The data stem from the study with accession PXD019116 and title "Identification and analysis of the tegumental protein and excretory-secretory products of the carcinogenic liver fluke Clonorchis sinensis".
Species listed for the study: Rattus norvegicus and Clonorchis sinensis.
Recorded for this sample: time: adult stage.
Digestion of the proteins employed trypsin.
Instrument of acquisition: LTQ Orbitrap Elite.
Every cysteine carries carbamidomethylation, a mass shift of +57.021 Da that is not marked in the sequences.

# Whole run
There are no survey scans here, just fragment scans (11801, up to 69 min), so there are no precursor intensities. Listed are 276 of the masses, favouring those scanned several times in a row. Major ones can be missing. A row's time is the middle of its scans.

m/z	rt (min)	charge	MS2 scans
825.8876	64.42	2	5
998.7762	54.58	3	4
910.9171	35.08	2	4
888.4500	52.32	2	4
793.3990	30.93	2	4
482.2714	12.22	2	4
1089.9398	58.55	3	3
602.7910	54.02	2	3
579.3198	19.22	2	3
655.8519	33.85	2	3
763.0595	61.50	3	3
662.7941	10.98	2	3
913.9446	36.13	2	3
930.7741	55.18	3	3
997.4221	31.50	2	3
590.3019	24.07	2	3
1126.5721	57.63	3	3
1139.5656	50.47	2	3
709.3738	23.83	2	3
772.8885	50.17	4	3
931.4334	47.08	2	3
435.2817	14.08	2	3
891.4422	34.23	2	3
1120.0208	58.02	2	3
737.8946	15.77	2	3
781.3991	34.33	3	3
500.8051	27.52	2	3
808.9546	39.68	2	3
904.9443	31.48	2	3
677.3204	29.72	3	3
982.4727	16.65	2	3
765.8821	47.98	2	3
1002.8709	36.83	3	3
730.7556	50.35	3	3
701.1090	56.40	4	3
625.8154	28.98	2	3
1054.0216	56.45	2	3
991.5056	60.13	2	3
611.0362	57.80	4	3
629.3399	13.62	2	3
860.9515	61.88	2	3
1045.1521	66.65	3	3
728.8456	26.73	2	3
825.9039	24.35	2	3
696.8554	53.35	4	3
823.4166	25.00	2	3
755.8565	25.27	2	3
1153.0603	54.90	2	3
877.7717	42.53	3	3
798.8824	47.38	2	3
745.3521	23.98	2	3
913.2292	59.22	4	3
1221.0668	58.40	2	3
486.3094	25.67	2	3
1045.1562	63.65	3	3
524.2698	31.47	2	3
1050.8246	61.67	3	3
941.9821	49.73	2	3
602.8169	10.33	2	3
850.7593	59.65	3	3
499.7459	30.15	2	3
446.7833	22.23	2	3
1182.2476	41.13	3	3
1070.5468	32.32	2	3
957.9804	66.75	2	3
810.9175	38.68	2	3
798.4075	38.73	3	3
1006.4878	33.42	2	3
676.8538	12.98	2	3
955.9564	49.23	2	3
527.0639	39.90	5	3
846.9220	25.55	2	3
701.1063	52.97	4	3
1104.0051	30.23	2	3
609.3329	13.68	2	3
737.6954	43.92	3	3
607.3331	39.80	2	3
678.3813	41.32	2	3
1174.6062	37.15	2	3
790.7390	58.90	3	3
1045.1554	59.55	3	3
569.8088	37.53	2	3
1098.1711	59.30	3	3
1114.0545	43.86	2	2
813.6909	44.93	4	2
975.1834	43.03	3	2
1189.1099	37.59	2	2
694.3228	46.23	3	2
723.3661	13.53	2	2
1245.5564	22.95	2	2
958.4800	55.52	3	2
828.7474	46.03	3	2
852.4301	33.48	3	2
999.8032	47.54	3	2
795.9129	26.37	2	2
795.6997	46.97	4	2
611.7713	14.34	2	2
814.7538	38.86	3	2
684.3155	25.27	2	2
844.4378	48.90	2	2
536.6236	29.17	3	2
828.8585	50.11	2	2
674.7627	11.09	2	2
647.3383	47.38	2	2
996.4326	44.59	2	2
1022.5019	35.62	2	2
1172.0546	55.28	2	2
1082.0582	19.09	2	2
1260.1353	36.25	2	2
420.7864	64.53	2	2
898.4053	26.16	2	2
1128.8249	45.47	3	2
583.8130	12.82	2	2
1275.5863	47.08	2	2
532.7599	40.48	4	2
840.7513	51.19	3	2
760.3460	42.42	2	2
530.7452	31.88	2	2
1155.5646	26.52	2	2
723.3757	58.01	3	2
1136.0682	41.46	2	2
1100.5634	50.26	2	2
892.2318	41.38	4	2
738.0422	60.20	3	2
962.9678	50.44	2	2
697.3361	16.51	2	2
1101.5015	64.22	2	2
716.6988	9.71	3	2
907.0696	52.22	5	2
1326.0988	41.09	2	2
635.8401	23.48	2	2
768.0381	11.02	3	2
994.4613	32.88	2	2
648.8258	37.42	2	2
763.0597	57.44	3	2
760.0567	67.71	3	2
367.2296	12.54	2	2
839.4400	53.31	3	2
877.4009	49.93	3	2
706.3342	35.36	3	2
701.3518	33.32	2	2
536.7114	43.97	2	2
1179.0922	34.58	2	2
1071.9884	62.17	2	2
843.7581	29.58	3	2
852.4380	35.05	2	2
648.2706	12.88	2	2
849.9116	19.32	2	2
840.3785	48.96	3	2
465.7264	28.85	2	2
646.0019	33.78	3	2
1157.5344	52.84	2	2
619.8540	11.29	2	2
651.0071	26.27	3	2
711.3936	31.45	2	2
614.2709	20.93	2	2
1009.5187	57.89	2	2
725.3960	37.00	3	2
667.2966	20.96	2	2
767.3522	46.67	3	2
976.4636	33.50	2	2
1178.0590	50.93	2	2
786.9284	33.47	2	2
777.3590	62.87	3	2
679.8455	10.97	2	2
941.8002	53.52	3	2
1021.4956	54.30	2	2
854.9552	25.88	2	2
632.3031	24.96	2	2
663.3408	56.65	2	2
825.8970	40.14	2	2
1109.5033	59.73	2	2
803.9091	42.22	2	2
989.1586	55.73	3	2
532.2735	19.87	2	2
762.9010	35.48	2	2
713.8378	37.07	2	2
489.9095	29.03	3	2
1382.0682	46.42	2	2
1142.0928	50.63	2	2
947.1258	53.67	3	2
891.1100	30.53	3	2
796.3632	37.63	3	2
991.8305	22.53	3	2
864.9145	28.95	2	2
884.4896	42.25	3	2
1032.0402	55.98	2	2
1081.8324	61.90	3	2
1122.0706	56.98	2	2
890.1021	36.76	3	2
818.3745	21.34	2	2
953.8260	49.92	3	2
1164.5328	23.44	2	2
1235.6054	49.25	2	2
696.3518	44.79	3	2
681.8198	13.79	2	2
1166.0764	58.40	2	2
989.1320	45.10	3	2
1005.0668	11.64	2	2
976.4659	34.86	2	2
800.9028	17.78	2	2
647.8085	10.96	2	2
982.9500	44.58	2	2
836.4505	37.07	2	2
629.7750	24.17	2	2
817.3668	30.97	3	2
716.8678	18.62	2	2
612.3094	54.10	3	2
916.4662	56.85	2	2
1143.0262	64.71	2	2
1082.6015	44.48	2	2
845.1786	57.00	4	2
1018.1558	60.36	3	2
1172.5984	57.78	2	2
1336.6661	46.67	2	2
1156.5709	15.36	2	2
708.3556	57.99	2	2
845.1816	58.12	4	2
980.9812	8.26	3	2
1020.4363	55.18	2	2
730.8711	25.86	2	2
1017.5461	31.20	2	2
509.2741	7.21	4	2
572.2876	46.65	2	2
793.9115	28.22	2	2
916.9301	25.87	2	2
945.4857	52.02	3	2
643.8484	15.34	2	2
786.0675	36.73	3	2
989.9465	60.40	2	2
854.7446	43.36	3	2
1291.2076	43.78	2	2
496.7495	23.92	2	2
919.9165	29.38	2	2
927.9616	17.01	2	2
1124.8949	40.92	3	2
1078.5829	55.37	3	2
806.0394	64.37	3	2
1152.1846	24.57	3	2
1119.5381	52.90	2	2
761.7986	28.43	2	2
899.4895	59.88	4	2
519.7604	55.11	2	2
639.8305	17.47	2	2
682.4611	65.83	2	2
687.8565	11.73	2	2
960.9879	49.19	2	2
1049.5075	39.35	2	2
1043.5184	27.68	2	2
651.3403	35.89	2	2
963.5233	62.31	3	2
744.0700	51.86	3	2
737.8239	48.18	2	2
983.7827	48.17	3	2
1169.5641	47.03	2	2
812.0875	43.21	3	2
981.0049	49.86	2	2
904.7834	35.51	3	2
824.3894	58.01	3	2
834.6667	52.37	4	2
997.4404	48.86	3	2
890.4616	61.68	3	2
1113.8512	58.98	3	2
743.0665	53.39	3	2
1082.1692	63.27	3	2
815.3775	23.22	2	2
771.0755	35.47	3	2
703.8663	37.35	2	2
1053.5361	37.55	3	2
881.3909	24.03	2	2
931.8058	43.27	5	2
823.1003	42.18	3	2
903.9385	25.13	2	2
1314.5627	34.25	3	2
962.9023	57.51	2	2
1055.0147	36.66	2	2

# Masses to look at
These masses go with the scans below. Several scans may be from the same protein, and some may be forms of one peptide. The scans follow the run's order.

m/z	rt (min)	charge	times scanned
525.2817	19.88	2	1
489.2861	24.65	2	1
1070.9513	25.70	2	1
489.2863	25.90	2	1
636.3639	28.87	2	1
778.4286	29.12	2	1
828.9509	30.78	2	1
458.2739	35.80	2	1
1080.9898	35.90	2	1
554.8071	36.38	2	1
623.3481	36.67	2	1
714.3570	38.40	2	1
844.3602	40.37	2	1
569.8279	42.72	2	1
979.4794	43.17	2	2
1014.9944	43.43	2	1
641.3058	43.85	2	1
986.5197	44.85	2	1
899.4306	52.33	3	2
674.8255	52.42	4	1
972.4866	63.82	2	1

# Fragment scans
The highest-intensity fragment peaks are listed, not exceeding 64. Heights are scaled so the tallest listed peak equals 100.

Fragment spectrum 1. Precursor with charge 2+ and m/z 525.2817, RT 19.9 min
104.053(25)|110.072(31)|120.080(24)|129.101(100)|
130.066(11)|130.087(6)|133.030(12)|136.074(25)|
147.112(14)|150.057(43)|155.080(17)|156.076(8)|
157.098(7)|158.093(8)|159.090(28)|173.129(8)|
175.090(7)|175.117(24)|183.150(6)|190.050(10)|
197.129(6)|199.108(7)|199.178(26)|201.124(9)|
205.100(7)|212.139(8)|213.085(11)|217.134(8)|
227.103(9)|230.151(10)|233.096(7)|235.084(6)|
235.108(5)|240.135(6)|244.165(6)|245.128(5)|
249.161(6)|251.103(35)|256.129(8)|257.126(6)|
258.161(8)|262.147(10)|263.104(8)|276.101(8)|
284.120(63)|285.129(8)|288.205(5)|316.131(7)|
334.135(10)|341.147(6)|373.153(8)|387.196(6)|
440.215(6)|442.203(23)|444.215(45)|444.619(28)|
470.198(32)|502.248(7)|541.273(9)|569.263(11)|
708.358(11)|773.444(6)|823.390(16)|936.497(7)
Candidates, best first: {"IIDFAVESR": 0.75}
From: Putative transporter SVOPL (CLF_100686, G7Y408), if the peptide is right
Fragment matches:
ion	m/z
F immonium	120.080
y(1)-NH3	158.093
y(1)	175.117
a(2)	199.178
y(2)	262.147
y(6)	708.358
y(7)	823.390

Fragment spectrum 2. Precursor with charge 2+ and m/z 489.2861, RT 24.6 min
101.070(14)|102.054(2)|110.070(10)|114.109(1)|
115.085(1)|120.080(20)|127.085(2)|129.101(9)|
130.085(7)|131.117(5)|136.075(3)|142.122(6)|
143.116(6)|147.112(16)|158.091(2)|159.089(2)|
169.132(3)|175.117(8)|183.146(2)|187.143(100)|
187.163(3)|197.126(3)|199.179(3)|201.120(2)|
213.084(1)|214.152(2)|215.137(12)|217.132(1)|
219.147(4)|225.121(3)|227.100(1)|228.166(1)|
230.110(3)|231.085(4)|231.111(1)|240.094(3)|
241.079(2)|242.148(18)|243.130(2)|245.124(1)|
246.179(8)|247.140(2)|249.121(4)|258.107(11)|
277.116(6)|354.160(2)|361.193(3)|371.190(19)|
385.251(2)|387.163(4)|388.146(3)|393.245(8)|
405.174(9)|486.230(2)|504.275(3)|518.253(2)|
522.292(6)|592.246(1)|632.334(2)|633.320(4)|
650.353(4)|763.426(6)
Candidates, best first: {"TIIQEFVK": 0.99}
From: NADH-cytochrome b5 reductase (CSKR_104453, A0A3R7DDF7)
Fragment matches:
ion	m/z
Q immonium	101.070
E immonium	102.054
F immonium	120.080
y(1)-H2O	129.101
y(1)-NH3	130.085
y(1)	147.112
a(2)	187.143
b(2)-H2O	197.126
internal-IQ-CO	214.152
b(2)	215.137
internal-FV-CO	219.147
y(2)-H2O	228.166
internal-QE-CO	230.110
internal-QE-H2O	240.094
internal-IQ	242.148
y(2)	246.179
internal-FV	247.140
internal-EF-CO	249.121
internal-QE	258.107
internal-EF	277.116
internal-IQE	371.190
internal-QEF-H2O	387.163
y(3)	393.245
internal-QEF	405.174
y(4)-H2O	504.275
internal-IQEF	518.253
y(4)	522.292
y(5)-H2O	632.334
y(5)-NH3	633.320
y(6)	763.426

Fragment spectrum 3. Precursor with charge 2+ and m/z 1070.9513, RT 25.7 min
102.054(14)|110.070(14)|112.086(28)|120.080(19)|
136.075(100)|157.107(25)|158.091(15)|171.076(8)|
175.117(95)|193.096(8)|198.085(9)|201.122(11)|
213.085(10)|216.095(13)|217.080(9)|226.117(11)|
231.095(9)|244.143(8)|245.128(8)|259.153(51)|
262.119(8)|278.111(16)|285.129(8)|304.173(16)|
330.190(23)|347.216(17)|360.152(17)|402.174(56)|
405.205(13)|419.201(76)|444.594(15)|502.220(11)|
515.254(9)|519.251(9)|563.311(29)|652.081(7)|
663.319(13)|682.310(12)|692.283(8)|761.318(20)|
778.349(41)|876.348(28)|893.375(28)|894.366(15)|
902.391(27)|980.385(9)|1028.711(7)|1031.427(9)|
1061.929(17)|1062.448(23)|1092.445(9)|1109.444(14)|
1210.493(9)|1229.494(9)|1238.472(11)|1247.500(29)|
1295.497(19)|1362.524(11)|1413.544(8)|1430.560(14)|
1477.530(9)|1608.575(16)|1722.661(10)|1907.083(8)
Candidates, best first: no peptide assigned

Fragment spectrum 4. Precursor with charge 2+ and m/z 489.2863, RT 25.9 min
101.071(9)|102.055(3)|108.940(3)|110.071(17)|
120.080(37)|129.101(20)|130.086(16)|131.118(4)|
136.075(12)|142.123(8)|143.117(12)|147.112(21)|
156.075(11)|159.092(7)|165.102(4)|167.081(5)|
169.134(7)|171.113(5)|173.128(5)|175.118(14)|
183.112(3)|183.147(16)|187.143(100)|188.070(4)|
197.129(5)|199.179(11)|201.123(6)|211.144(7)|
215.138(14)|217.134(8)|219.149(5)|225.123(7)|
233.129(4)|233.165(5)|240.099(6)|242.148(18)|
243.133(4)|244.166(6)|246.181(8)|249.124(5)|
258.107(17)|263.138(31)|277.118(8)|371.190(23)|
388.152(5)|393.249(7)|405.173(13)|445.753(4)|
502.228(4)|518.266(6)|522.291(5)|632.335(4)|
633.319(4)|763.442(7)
Same precursor as scan 2. Shared peaks include that scan's b(2), y(1), y(2), y(3), y(4) and y(6).
Candidates, best first: {"TIIQEFVK": 0.98}
From: NADH-cytochrome b5 reductase (CSKR_104453, A0A3R7DDF7)
Fragment matches:
ion	m/z
Q immonium	101.071
E immonium	102.055
F immonium	120.080
y(1)-H2O	129.101
y(1)-NH3	130.086
y(1)	147.112
a(2)	187.143
b(2)-H2O	197.129
b(2)	215.138
y(2)	246.181
internal-IQE	371.190
y(3)	393.249
internal-QEF	405.173
y(4)	522.291
y(5)-H2O	632.335
y(5)-NH3	633.319
y(6)	763.442

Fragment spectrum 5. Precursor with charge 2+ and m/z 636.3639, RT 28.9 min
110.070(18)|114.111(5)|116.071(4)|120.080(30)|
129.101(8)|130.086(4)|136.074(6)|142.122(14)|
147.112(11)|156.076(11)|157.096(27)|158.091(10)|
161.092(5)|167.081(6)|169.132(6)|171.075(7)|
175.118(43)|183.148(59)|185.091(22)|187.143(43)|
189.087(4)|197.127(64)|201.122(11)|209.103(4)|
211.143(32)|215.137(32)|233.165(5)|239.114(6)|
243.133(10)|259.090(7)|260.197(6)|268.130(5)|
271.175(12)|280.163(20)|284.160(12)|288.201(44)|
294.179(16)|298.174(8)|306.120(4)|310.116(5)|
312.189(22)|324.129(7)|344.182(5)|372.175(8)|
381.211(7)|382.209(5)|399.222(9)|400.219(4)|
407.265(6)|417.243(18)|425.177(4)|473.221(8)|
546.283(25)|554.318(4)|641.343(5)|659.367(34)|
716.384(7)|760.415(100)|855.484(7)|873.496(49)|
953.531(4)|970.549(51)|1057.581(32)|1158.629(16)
Candidates, best first: {"ITSPLTLEELR": 0.99}
From: NADH-cytochrome b5 reductase (CSKR_104453, A0A3R7DDF7)
Fragment matches:
ion	m/z
internal-SP-CO	157.096
y(1)-NH3	158.091
internal-TS-CO	161.092
internal-SP-H2O	167.081
internal-TS-H2O	171.075
y(1)	175.118
internal-PL-CO	183.148
internal-SP	185.091
a(2)	187.143
internal-TS	189.087
b(2)-H2O	197.127
internal-PL	211.143
b(2)	215.137
internal-LE	243.133
internal-EE	259.090
y(2)-NH3	271.175
internal-SPL-H2O	280.163
b(3)-H2O	284.160
y(2)	288.201
internal-PLT-H2O	294.179
internal-SPL	298.174
internal-PLT	312.189
internal-LEE	372.175
b(4)-H2O	381.211
b(4)	399.222
y(3)-NH3	400.219
y(3)	417.243
internal-TLEE	473.221
y(4)	546.283
internal-PLTLE	554.318
y(5)	659.367
y(6)	760.415
y(7)	873.496
y(8)-NH3	953.531
y(8)	970.549
y(9)	1057.581
y(10)	1158.629

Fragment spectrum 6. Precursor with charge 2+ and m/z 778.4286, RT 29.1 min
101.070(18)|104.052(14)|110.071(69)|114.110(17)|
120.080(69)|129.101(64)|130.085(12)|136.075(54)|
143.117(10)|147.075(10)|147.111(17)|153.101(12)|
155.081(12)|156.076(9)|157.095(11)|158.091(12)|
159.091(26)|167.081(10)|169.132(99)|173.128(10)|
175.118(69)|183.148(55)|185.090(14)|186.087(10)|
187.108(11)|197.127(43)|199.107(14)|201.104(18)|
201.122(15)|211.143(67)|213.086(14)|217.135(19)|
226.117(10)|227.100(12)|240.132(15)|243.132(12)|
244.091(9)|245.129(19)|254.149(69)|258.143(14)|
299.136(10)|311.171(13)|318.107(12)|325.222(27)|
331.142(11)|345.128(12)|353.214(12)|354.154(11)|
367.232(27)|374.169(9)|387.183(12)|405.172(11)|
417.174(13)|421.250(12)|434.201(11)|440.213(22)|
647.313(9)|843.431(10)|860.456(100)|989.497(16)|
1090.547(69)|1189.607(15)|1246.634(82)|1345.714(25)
Candidates, best first: {"LPVGVTEPVNEFVR": 0.99}
From: NADH-cytochrome b5 reductase (CSKR_104453, A0A3R7DDF7)
Fragment matches:
ion	m/z
F immonium	120.080
y(1)-NH3	158.091
y(1)	175.118
a(2)	183.148
b(2)	211.143
internal-GVT-H2O	240.132
internal-PVG	254.149
internal-GVT	258.143
internal-PVN	311.171
internal-PVGV	353.214
b(4)	367.232
internal-GVTE	387.183
y(3)	421.250
internal-EPVN	440.213
y(5)-NH3	647.313
y(7)-NH3	843.431
y(7)	860.456
y(8)	989.497
y(9)	1090.547
y(10)	1189.607
y(11)	1246.634
y(12)	1345.714

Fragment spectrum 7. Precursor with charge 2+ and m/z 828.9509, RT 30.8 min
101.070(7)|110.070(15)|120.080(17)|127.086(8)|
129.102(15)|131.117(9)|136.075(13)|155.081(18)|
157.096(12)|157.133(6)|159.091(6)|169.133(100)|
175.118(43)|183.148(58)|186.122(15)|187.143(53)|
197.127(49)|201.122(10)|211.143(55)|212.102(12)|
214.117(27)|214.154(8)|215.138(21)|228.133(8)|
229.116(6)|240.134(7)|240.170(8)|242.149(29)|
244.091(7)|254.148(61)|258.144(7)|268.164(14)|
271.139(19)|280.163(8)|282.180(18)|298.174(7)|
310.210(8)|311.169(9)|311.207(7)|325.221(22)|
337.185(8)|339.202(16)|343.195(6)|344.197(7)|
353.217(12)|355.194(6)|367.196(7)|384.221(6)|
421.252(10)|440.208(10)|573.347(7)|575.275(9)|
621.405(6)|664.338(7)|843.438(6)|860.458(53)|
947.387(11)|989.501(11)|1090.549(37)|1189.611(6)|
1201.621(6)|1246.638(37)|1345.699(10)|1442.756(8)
Against scan 6, this peptide measures about 101.04 Da heavier. The peaks in common include that scan's y(1), y(3), y(7), y(8), y(9), y(10), y(11) and y(12).
Candidates, best first: {"TLPVGVTEPVNEFVR": 0.99}
From: NADH-cytochrome b5 reductase (CSKR_104453, A0A3R7DDF7)
Fragment matches:
ion	m/z
F immonium	120.080
y(1)	175.118
a(2)	187.143
b(2)-H2O	197.127
b(2)	215.138
internal-GVT-H2O	240.134
internal-PVG	254.148
internal-GVT	258.144
internal-LPV	310.210
internal-PVN	311.169
internal-PVGV	353.217
y(3)	421.252
internal-EPVN	440.208
y(5)	664.338
y(7)-NH3	843.438
y(7)	860.458
y(8)	989.501
y(9)	1090.549
y(10)	1189.611
y(11)	1246.638
y(12)	1345.699
y(13)	1442.756

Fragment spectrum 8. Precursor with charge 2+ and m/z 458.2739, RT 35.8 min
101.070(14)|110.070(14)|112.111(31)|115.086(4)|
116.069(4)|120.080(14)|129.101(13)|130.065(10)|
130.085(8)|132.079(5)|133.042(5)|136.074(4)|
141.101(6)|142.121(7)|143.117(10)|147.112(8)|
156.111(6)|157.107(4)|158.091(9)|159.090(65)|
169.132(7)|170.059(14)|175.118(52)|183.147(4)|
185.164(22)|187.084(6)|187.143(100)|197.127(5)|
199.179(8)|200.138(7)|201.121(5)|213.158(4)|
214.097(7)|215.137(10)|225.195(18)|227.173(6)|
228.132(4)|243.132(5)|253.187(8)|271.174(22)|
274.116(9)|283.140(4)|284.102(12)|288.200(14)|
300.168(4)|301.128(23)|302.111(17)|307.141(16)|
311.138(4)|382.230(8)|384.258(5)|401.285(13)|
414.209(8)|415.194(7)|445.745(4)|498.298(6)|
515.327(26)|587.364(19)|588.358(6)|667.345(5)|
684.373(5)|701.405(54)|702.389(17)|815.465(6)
Candidates, best first: {"TLWNLLR": 0.90}
From: Calpain-B (CLF_110912, G7YU18)
Fragment matches:
ion	m/z
y(1)-H2O	157.107
y(1)-NH3	158.091
W immonium	159.090
y(1)	175.118
a(2)	187.143
b(2)-H2O	197.127
internal-LL-CO	199.179
internal-NL-CO	200.138
b(2)	215.137
internal-LL	227.173
internal-NL	228.132
y(2)-NH3	271.174
y(2)	288.200
internal-LW	300.168
internal-WN	301.128
y(3)-NH3	384.258
y(3)	401.285
internal-LWN	414.209
y(4)-NH3	498.298
y(4)	515.327
y(5)-NH3	684.373
y(5)	701.405

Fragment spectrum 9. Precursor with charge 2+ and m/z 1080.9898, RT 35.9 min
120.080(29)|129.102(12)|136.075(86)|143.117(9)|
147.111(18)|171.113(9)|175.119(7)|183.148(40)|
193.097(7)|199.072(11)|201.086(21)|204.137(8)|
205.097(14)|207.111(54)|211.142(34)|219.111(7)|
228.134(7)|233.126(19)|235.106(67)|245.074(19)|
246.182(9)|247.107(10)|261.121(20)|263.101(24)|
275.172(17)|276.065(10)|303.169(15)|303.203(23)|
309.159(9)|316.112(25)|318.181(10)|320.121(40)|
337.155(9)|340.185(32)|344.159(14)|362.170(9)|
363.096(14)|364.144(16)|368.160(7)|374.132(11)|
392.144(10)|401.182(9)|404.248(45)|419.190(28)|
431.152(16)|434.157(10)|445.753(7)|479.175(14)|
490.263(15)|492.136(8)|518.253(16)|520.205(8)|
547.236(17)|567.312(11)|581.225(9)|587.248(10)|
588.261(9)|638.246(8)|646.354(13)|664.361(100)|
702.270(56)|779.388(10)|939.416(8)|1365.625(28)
Candidates, best first: {"YAEDFGIPLESCDPYTGVK": 0.99}
From: Cathepsin C (CLF_111062, G7YUA0)
Fragment matches:
ion	m/z
F immonium	120.080
y(1)-H2O	129.102
Y immonium	136.075
internal-GI-CO	143.117
y(1)	147.111
internal-GI	171.113
internal-IP-CO	183.148
internal-AE	201.086
internal-FG	205.097
a(2)	207.111
internal-IP	211.142
internal-PY-CO	233.126
b(2)	235.106
internal-ED	245.074
y(2)	246.182
internal-PY	261.121
internal-DF	263.101
internal-CD	276.065
y(3)	303.203
internal-AED	316.112
internal-FGI	318.181
internal-DFG	320.121
internal-PLE	340.185
internal-PYT-H2O	344.159
internal-PYT	362.170
internal-SCD	363.096
b(3)	364.144
internal-EDF-H2O	374.132
internal-EDF	392.144
y(4)	404.248
internal-PYTG	419.190
b(4)	479.175
internal-ESCD	492.136
internal-PYTGV	518.253
y(5)	567.312
internal-PLESC	587.248
y(6)-H2O	646.354
y(6)	664.361
internal-PLESCD	702.270
y(7)	779.388
y(8)	939.416
y(12)	1365.625

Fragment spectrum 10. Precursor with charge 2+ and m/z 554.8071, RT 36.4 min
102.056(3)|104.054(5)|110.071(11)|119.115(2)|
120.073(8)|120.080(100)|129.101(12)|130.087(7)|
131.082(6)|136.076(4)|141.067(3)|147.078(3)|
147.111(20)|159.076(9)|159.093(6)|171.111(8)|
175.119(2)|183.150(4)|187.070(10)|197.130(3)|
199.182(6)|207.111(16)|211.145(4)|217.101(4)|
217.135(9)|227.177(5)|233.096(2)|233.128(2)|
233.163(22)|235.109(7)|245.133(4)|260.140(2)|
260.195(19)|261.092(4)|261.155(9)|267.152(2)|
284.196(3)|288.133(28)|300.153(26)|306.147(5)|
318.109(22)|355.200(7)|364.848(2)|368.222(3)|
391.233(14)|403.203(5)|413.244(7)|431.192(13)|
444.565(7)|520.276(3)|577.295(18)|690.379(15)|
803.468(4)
Candidates, best first: {"ASFILGEMLK": 0.99}
From: NADH-cytochrome b5 reductase (CSKR_104453, A0A3R7DDF7)
Fragment matches:
ion	m/z
E immonium	102.056
M immonium	104.054
F immonium	120.080
y(1)-H2O	129.101
y(1)-NH3	130.087
a(2)	131.082
b(2)-H2O	141.067
y(1)	147.111
b(2)	159.076
internal-LG	171.111
internal-GE	187.070
internal-FI-CO	233.163
y(2)	260.195
internal-FI	261.155
internal-ILG	284.196
b(3)-H2O	288.133
internal-LGE	300.153
b(3)	306.147
internal-GEM	318.109
y(3)	391.233
internal-LGEM	431.192
y(4)	520.276
y(5)	577.295
y(6)	690.379
y(7)	803.468

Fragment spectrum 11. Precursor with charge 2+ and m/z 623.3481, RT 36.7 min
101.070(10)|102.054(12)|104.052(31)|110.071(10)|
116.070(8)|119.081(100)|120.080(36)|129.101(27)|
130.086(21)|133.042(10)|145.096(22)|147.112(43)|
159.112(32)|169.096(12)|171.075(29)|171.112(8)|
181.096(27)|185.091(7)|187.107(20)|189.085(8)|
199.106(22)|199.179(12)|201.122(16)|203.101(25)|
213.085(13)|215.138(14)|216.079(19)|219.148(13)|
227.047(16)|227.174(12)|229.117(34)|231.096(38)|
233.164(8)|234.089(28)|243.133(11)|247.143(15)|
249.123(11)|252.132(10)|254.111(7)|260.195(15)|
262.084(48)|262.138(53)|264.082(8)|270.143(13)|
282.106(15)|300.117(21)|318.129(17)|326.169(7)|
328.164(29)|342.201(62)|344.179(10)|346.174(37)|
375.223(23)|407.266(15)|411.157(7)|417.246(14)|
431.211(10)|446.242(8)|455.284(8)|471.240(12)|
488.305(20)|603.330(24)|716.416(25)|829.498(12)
Candidates, best first: {"VSTEILDLLDK": 0.99}
From: 14-3-3 protein epsilon (CSKR_111841, A0A8T1MKP5)
Fragment matches:
ion	m/z
E immonium	102.054
y(1)-H2O	129.101
y(1)-NH3	130.086
y(1)	147.112
a(2)	159.112
b(2)-H2O	169.096
b(2)	187.107
y(2)	262.138
b(3)-H2O	270.143
internal-STE-H2O	300.117
internal-STE	318.129
internal-TEI-H2O	326.169
internal-ILD	342.201
internal-TEI	344.179
y(3)	375.223
internal-STEI	431.211
internal-ILDL	455.284
internal-EILD	471.240
y(4)	488.305
y(5)	603.330
y(6)	716.416
y(7)	829.498

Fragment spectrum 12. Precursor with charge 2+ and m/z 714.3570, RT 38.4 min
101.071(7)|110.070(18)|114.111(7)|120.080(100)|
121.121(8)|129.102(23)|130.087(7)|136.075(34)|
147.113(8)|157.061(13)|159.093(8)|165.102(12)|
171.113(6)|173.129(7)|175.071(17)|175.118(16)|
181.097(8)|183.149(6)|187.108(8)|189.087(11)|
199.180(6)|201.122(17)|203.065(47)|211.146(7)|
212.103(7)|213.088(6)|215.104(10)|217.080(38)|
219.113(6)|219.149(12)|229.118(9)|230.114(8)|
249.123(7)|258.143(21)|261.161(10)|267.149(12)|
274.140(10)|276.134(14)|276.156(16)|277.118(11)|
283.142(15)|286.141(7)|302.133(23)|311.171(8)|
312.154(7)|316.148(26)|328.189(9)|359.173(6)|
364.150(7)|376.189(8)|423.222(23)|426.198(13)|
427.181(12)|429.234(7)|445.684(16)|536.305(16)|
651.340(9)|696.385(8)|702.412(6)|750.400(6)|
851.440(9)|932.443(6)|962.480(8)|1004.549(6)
Candidates, best first: {"SDVFQTVDLFEK": 0.99}
From: Myophilin (CSKR_111833, A0A8T1M634)
Fragment matches:
ion	m/z
Q immonium	101.071
F immonium	120.080
y(1)-H2O	129.102
y(1)-NH3	130.087
y(1)	147.113
a(2)	175.071
b(2)	203.065
y(2)-H2O	258.143
a(3)	274.140
y(2)	276.156
b(3)	302.133
internal-TVD	316.148
y(3)	423.222
internal-TVDL	429.234
y(4)	536.305
y(6)	750.400
y(7)	851.440
y(8)-NH3	962.480

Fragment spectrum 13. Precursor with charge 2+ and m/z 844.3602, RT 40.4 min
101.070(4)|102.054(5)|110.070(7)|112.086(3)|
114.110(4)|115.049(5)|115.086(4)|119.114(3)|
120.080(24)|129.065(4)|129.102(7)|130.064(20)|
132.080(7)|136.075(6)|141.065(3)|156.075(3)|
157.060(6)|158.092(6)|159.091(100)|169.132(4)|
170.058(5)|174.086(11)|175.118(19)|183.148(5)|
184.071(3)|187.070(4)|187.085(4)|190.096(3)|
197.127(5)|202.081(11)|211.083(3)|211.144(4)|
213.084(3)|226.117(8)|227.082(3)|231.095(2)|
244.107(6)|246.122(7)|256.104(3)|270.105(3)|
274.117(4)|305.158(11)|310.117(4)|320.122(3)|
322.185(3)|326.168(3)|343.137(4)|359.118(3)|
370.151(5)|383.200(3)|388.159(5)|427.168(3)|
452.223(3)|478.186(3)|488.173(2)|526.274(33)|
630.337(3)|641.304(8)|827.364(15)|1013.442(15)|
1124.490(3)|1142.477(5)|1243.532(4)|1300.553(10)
Candidates, best first: {"NSWGTEWGEDGFFR": 0.99}
From: Cathepsin C (CLF_111062, G7YUA0)
Fragment matches:
ion	m/z
E immonium	102.054
R-NH3 immonium	112.086
F immonium	120.080
y(1)-NH3	158.092
W immonium	159.091
a(2)	174.086
y(1)	175.118
b(2)-H2O	184.071
internal-GE	187.070
b(2)	202.081
internal-TE-H2O	213.084
internal-TE	231.095
internal-WG	244.107
internal-SW-CO	246.122
internal-SW-H2O	256.104
internal-SW	274.117
y(2)-NH3	305.158
internal-DGF	320.122
y(2)	322.185
internal-GEDG	359.118
b(3)-H2O	370.151
b(3)	388.159
b(4)-H2O	427.168
y(3)-NH3	452.223
internal-WGED	488.173
y(4)	526.274
y(5)	641.304
y(7)	827.364
y(8)	1013.442
y(9)	1142.477
y(10)	1243.532
y(11)	1300.553

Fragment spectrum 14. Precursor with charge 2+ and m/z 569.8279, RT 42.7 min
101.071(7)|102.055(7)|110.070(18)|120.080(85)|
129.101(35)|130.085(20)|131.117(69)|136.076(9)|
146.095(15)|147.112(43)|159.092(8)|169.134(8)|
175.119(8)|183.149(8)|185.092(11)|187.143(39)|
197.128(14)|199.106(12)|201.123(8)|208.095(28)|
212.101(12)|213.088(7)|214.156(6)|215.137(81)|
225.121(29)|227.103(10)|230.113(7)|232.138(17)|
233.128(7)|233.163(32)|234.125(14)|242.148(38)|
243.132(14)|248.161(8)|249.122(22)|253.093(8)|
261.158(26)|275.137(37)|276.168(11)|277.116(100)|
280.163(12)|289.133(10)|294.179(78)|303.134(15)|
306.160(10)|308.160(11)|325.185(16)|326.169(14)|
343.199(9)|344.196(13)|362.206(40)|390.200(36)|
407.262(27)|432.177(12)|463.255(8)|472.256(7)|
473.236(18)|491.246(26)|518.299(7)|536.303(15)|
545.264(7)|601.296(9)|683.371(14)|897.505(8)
Candidates, best first: {"LQTLFEIFK": 0.99}
From: Calpain-B (CLF_110912, G7YU18)
Fragment matches:
ion	m/z
Q immonium	101.071
E immonium	102.055
F immonium	120.080
y(1)-H2O	129.101
y(1)-NH3	130.085
y(1)	147.112
a(2)	214.156
b(2)-NH3	225.121
b(2)	242.148
y(2)-H2O	276.168
y(2)	294.179
b(3)-H2O	325.185
b(3)-NH3	326.169
b(3)	343.199
internal-TLF-H2O	344.196
internal-TLF	362.206
internal-LFE	390.200
y(3)	407.262
internal-TLFE	491.246
y(4)	536.303
y(5)	683.371
y(7)	897.505

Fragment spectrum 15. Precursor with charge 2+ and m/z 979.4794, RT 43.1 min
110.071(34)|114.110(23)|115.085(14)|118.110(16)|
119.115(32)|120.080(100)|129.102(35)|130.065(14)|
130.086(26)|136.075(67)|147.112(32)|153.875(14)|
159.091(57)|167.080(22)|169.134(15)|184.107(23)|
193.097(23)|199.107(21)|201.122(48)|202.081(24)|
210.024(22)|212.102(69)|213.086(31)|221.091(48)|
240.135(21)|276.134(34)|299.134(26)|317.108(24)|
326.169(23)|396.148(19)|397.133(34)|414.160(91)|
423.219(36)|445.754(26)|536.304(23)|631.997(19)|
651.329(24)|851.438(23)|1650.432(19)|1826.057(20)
Against scan 12, this peptide measures about 530.24 Da heavier. The peaks in common include that scan's y(1), y(3), y(4) and y(7).
Candidates, best first: {"YGVPNSDVFQTVDLFEK": 0.90}
From: Myophilin (CSKR_111833, A0A8T1M634)
Fragment matches:
ion	m/z
F immonium	120.080
y(1)-H2O	129.102
y(1)-NH3	130.086
Y immonium	136.075
y(1)	147.112
a(2)	193.097
b(2)	221.091
internal-PNS	299.134
internal-NSD	317.108
internal-PNSD	414.160
y(3)	423.219
y(4)	536.304
y(5)	651.329
y(7)	851.438

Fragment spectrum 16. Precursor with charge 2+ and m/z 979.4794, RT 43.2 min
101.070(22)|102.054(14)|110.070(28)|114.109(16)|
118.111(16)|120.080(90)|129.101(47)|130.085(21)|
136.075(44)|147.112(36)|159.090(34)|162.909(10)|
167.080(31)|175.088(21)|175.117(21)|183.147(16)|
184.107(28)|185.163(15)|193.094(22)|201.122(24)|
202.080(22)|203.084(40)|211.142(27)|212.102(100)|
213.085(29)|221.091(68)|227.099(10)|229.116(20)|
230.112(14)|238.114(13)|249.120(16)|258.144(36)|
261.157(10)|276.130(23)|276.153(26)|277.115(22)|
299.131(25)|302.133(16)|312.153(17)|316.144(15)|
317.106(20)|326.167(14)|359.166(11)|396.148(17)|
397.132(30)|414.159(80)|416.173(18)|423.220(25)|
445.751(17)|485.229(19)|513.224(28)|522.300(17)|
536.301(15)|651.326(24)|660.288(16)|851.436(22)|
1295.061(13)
Same precursor as scan 15 and at about the same time. Recurring here: scan 15's b(2), y(1), y(3), y(4), y(5) and y(7).
Candidates, best first: {"YGVPNSDVFQTVDLFEK": 0.90}
From: Myophilin (CSKR_111833, A0A8T1M634)
Fragment matches:
ion	m/z
Q immonium	101.070
E immonium	102.054
F immonium	120.080
y(1)-H2O	129.101
y(1)-NH3	130.085
Y immonium	136.075
y(1)	147.112
a(2)	193.094
b(2)-H2O	203.084
b(2)	221.091
y(2)-H2O	258.144
y(2)	276.153
internal-PNS	299.131
internal-SDV	302.133
internal-NSD	317.106
internal-PNSD	414.159
internal-NSDV	416.173
y(3)	423.220
internal-PNSDV	513.224
y(4)	536.301
y(5)	651.326
internal-PNSDVF	660.288
y(7)	851.436

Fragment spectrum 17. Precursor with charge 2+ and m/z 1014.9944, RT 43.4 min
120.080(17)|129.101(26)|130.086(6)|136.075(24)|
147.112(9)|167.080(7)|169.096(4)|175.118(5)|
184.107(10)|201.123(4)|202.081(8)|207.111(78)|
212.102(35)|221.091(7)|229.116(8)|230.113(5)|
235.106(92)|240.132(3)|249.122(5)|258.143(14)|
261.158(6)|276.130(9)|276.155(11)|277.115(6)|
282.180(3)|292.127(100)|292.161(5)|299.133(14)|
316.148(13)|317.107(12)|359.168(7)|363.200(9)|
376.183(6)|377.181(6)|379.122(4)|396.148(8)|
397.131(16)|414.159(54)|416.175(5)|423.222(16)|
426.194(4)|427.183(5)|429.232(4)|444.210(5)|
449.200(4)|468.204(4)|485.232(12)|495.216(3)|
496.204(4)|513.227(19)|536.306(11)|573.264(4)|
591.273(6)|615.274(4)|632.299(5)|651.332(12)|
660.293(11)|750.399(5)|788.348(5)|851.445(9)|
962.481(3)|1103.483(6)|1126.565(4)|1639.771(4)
Against scan 15, this peptide measures about 71.03 Da heavier. The peaks in common include that scan's y(1), y(3), y(4), y(5) and y(7). Shifted by that mass: that scan's b(2) to 292.127 (b(3) here).
Candidates, best first: {"AYGVPNSDVFQTVDLFEK": 0.99}
From: Myophilin (CSKR_111833, A0A8T1M634)
Fragment matches:
ion	m/z
F immonium	120.080
y(1)-H2O	129.101
y(1)-NH3	130.086
Y immonium	136.075
y(1)	147.112
internal-PN-CO	184.107
internal-TV	201.123
internal-NS	202.081
a(2)	207.111
internal-PN	212.102
internal-YG	221.091
internal-DL	229.116
internal-QT	230.113
b(2)	235.106
internal-FE-CO	249.122
y(2)-H2O	258.143
internal-LF	261.158
internal-FQ	276.130
y(2)	276.155
internal-FE	277.115
b(3)	292.127
internal-PNS	299.133
internal-TVD	316.148
internal-NSD	317.107
internal-FQT-H2O	359.168
internal-DLF	376.183
internal-FQT	377.181
internal-PNSD	414.159
internal-NSDV	416.175
y(3)	423.222
internal-TVDL	429.232
internal-SDVF	449.200
internal-PNSDV	513.227
y(4)	536.306
y(5)	651.332
internal-PNSDVF	660.293
y(6)	750.399
y(7)	851.445
y(8)-NH3	962.481
y(9)	1126.565

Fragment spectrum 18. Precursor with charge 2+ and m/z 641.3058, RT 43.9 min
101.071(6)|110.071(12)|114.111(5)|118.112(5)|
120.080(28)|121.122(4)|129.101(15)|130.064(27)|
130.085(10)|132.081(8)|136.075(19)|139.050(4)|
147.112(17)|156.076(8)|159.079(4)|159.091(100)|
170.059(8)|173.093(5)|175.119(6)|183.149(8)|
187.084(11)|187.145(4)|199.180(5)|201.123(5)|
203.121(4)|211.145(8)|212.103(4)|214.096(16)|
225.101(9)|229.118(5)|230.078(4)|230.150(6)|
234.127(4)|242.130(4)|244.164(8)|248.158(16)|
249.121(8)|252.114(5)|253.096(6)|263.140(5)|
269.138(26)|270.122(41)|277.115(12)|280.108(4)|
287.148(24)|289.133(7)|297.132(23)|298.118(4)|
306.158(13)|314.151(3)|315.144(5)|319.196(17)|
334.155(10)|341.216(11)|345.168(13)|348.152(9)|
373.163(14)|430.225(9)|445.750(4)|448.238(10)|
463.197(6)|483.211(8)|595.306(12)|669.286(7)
Candidates, best first: {"QWWWFEATK": 0.95}
From: Cathepsin C (CLF_111062, G7YUA0)
Fragment matches:
ion	m/z
a(1)	101.071
F immonium	120.080
y(1)-H2O	129.101
y(1)-NH3	130.085
y(1)	147.112
W immonium	159.091
internal-AT	173.093
y(2)-H2O	230.150
y(2)	248.158
internal-FE-CO	249.121
internal-FE	277.115
a(2)	287.148
b(2)-H2O	297.132
b(2)-NH3	298.118
internal-WF-CO	306.158
b(2)	315.144
y(3)	319.196
internal-WF	334.155
internal-WW-CO	345.168
internal-FEA	348.152
internal-WW	373.163
y(4)-H2O	430.225
y(4)	448.238
internal-WFE	463.197
b(3)-H2O	483.211
y(5)	595.306
b(4)-H2O	669.286

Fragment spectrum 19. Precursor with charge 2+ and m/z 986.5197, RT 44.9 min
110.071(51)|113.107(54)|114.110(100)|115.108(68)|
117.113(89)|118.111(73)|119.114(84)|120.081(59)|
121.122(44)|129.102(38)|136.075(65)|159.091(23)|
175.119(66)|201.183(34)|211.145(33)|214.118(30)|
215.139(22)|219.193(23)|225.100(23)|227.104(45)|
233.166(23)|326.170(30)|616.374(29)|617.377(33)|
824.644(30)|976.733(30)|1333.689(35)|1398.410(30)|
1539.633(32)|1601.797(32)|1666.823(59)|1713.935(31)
Candidates, best first: no peptide assigned

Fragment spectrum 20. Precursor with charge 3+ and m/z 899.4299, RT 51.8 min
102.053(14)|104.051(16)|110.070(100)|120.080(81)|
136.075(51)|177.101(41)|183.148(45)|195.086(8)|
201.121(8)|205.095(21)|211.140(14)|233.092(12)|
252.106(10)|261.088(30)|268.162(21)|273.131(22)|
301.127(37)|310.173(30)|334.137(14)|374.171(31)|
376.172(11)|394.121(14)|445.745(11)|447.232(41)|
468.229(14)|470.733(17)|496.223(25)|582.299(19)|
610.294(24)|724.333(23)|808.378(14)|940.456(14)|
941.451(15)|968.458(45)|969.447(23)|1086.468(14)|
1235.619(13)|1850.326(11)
Candidates, best first: {"MELVHGGPFPIGFEVYDDFVHYK": 0.90}
From: Cathepsin C (CLF_111062, G7YUA0)
Fragment matches:
ion	m/z
E immonium	102.053
M immonium	104.051
H immonium	110.070
F immonium	120.080
Y immonium	136.075
internal-GF-CO	177.101
internal-PI-CO	183.148
internal-HG	195.086
internal-GF	205.095
internal-PI	211.140
a(2)	233.092
internal-HGG	252.106
b(2)	261.088
internal-PIG	268.162
internal-HY-CO	273.131
internal-HY	301.127
y(2)	310.173
internal-GFE	334.137
b(3)	374.171
internal-YDD	394.121
y(3)	447.232
a(5)	582.299
b(5)	610.294
b(7)	724.333
a(9)	940.456
a(9)+i	941.451
b(9)	968.458
b(12)	1235.619

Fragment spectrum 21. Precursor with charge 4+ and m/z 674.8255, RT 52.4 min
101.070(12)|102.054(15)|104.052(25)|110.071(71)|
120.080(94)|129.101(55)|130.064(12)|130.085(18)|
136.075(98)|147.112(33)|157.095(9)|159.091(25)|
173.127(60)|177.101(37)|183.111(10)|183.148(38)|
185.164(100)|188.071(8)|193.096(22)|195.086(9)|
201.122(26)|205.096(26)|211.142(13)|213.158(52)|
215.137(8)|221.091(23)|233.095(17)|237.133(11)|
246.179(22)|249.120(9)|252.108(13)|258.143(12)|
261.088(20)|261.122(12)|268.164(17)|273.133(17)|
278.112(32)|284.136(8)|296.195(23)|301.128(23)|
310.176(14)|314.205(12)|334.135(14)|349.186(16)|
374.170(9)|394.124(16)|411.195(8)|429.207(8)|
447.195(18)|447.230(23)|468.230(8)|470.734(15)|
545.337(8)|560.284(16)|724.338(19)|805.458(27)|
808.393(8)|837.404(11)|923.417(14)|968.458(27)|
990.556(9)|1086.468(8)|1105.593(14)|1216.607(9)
Same neutral mass as scan 20, at another charge. The peaks in common include that scan's b(2), b(3), b(7), b(9), y(2) and y(3).
Candidates, best first: {"MELVHGGPFPIGFEVYDDFVHYK": 0.99}
From: Cathepsin C (CLF_111062, G7YUA0)
Fragment matches:
ion	m/z
E immonium	102.054
M immonium	104.052
H immonium	110.071
F immonium	120.080
y(1)-H2O	129.101
y(1)-NH3	130.085
Y immonium	136.075
y(1)	147.112
a(2)	233.095
internal-HGG	252.108
b(2)	261.088
internal-PIG	268.164
y(2)	310.176
internal-GFE	334.135
b(3)	374.170
internal-YDD	394.124
b(8)^2	411.195
y(3)	447.230
b(7)	724.338
y(6)	808.393
y(7)	923.417
b(9)	968.458
y(8)	1086.468

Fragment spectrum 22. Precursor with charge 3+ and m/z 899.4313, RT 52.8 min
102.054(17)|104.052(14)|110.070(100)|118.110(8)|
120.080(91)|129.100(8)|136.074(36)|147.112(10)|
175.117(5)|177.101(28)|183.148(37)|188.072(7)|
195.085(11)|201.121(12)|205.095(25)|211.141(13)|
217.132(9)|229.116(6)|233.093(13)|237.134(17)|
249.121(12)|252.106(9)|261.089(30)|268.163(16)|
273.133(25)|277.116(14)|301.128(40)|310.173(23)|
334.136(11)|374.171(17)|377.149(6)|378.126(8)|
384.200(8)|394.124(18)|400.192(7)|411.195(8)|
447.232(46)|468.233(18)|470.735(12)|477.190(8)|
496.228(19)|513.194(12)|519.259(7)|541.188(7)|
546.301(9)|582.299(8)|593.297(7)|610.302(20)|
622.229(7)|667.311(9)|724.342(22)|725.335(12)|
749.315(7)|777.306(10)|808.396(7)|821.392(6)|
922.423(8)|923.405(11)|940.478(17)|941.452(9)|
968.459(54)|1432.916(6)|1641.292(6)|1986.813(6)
The same neutral mass as scan 21, at another charge and at about the same time. Shared peaks include scan 21's b(3), b(7), b(8)^2, b(9), y(1), y(2), y(3) and y(6).
Candidates, best first: {"MELVHGGPFPIGFEVYDDFVHYK": 0.99}
From: Cathepsin C (CLF_111062, G7YUA0)
Fragment matches:
ion	m/z
E immonium	102.054
M immonium	104.052
H immonium	110.070
F immonium	120.080
y(1)-H2O	129.100
Y immonium	136.074
y(1)	147.112
internal-GF-CO	177.101
internal-PI-CO	183.148
internal-HG	195.085
internal-EV-CO	201.121
internal-GF	205.095
internal-PI	211.141
internal-EV	229.116
a(2)	233.093
internal-VH	237.134
internal-FE-CO	249.121
internal-HGG	252.106
b(2)	261.089
internal-PIG	268.163
internal-HY-CO	273.133
internal-FE	277.116
internal-HY	301.128
y(2)	310.173
internal-GFE	334.136
b(3)	374.171
internal-DDF	378.126
internal-FVH	384.200
internal-YDD	394.124
internal-VHY	400.192
b(8)^2	411.195
y(3)	447.232
internal-YDDF	541.188
y(4)	546.301
a(5)	582.299
b(5)	610.302
b(6)	667.311
b(7)	724.342
y(6)	808.396
b(8)	821.392
b(9)	968.459

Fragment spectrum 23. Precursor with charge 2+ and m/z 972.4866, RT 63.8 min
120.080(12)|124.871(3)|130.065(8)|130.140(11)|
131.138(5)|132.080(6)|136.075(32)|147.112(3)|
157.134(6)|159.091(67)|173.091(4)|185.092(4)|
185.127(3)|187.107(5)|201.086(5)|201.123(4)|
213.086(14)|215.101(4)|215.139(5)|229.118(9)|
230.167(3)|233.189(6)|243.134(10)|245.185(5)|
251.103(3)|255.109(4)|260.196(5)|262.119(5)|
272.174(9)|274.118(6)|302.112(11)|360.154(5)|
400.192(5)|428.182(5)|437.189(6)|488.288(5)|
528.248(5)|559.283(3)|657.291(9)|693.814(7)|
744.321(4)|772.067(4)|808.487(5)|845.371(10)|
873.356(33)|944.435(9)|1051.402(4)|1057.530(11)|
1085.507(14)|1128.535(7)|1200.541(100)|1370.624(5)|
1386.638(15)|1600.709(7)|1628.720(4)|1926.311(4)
Candidates, best first: {"DRQQESEVLDWIEAIL": 0.99}
From: Myophilin (CSKR_111833, A0A8T1M634)
Fragment matches:
ion	m/z
internal-AI-CO	157.134
W immonium	159.091
internal-EA-CO	173.091
internal-AI	185.127
internal-EA	201.086
internal-EV-CO	201.123
internal-IE-CO	215.139
internal-EV	229.118
internal-IE	243.134
y(2)	245.185
b(2)-NH3	255.109
internal-DW-CO	274.118
internal-DW	302.112
b(3)	400.192
b(4)	528.248
b(5)	657.291
b(11)^2	693.814
b(6)	744.321
a(7)	845.371
b(7)	873.356
b(9)	1085.507
b(10)	1200.541

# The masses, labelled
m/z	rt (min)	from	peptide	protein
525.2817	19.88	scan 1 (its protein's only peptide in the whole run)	IIDFAVESR (uncertain)	Putative transporter SVOPL (G7Y408), if the peptide is right (rests on one peptide)
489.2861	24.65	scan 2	TIIQEFVK	NADH-cytochrome b5 reductase (A0A3R7DDF7)
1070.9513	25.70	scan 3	unknown	-
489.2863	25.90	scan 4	TIIQEFVK	NADH-cytochrome b5 reductase (A0A3R7DDF7)
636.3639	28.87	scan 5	ITSPLTLEELR	NADH-cytochrome b5 reductase (A0A3R7DDF7)
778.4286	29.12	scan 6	LPVGVTEPVNEFVR	NADH-cytochrome b5 reductase (A0A3R7DDF7)
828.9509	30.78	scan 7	TLPVGVTEPVNEFVR	NADH-cytochrome b5 reductase (A0A3R7DDF7)
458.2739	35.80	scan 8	TLWNLLR	Calpain-B (G7YU18)
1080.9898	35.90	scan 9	YAEDFGIPLESCDPYTGVK	Cathepsin C (G7YUA0)
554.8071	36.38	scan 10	ASFILGEMLK	NADH-cytochrome b5 reductase (A0A3R7DDF7)
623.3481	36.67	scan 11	VSTEILDLLDK	14-3-3 protein epsilon (A0A8T1MKP5)
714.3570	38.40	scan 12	SDVFQTVDLFEK	Myophilin (A0A8T1M634)
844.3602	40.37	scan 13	NSWGTEWGEDGFFR	Cathepsin C (G7YUA0)
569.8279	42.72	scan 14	LQTLFEIFK	Calpain-B (G7YU18)
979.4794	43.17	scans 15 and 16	YGVPNSDVFQTVDLFEK	Myophilin (A0A8T1M634)
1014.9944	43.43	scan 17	AYGVPNSDVFQTVDLFEK	Myophilin (A0A8T1M634)
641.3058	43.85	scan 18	QWWWFEATK	Cathepsin C (G7YUA0)
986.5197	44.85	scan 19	unknown	-
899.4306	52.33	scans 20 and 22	MELVHGGPFPIGFEVYDDFVHYK	Cathepsin C (G7YUA0)
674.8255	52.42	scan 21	MELVHGGPFPIGFEVYDDFVHYK	Cathepsin C (G7YUA0)
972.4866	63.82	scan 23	DRQQESEVLDWIEAIL	Myophilin (A0A8T1M634)

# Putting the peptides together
- Scans 2, 4, 5, 6, 7 and 10: 5 peptides of NADH-cytochrome b5 reductase (CSKR_104453, A0A3R7DDF7). These scans cover residues 536-554, 581-590 and 631-645 of its 660 residues.
- Scans 8 and 14: 2 peptides of Calpain-B (CLF_110912, G7YU18). These scans cover residues 646-652 and 716-724 of its 748 residues.
- Scans 9, 13, 18, 20, 21 and 22: 4 peptides of Cathepsin C (CLF_111062, G7YUA0). These scans cover residues 27-35, 207-225, 260-282 and 328-341 of its 362 residues.
- Scans 12, 15, 16, 17 and 23: 4 peptides of Myophilin (CSKR_111833, A0A8T1M634). These scans cover residues 23-38 and 96-113 of its 190 residues.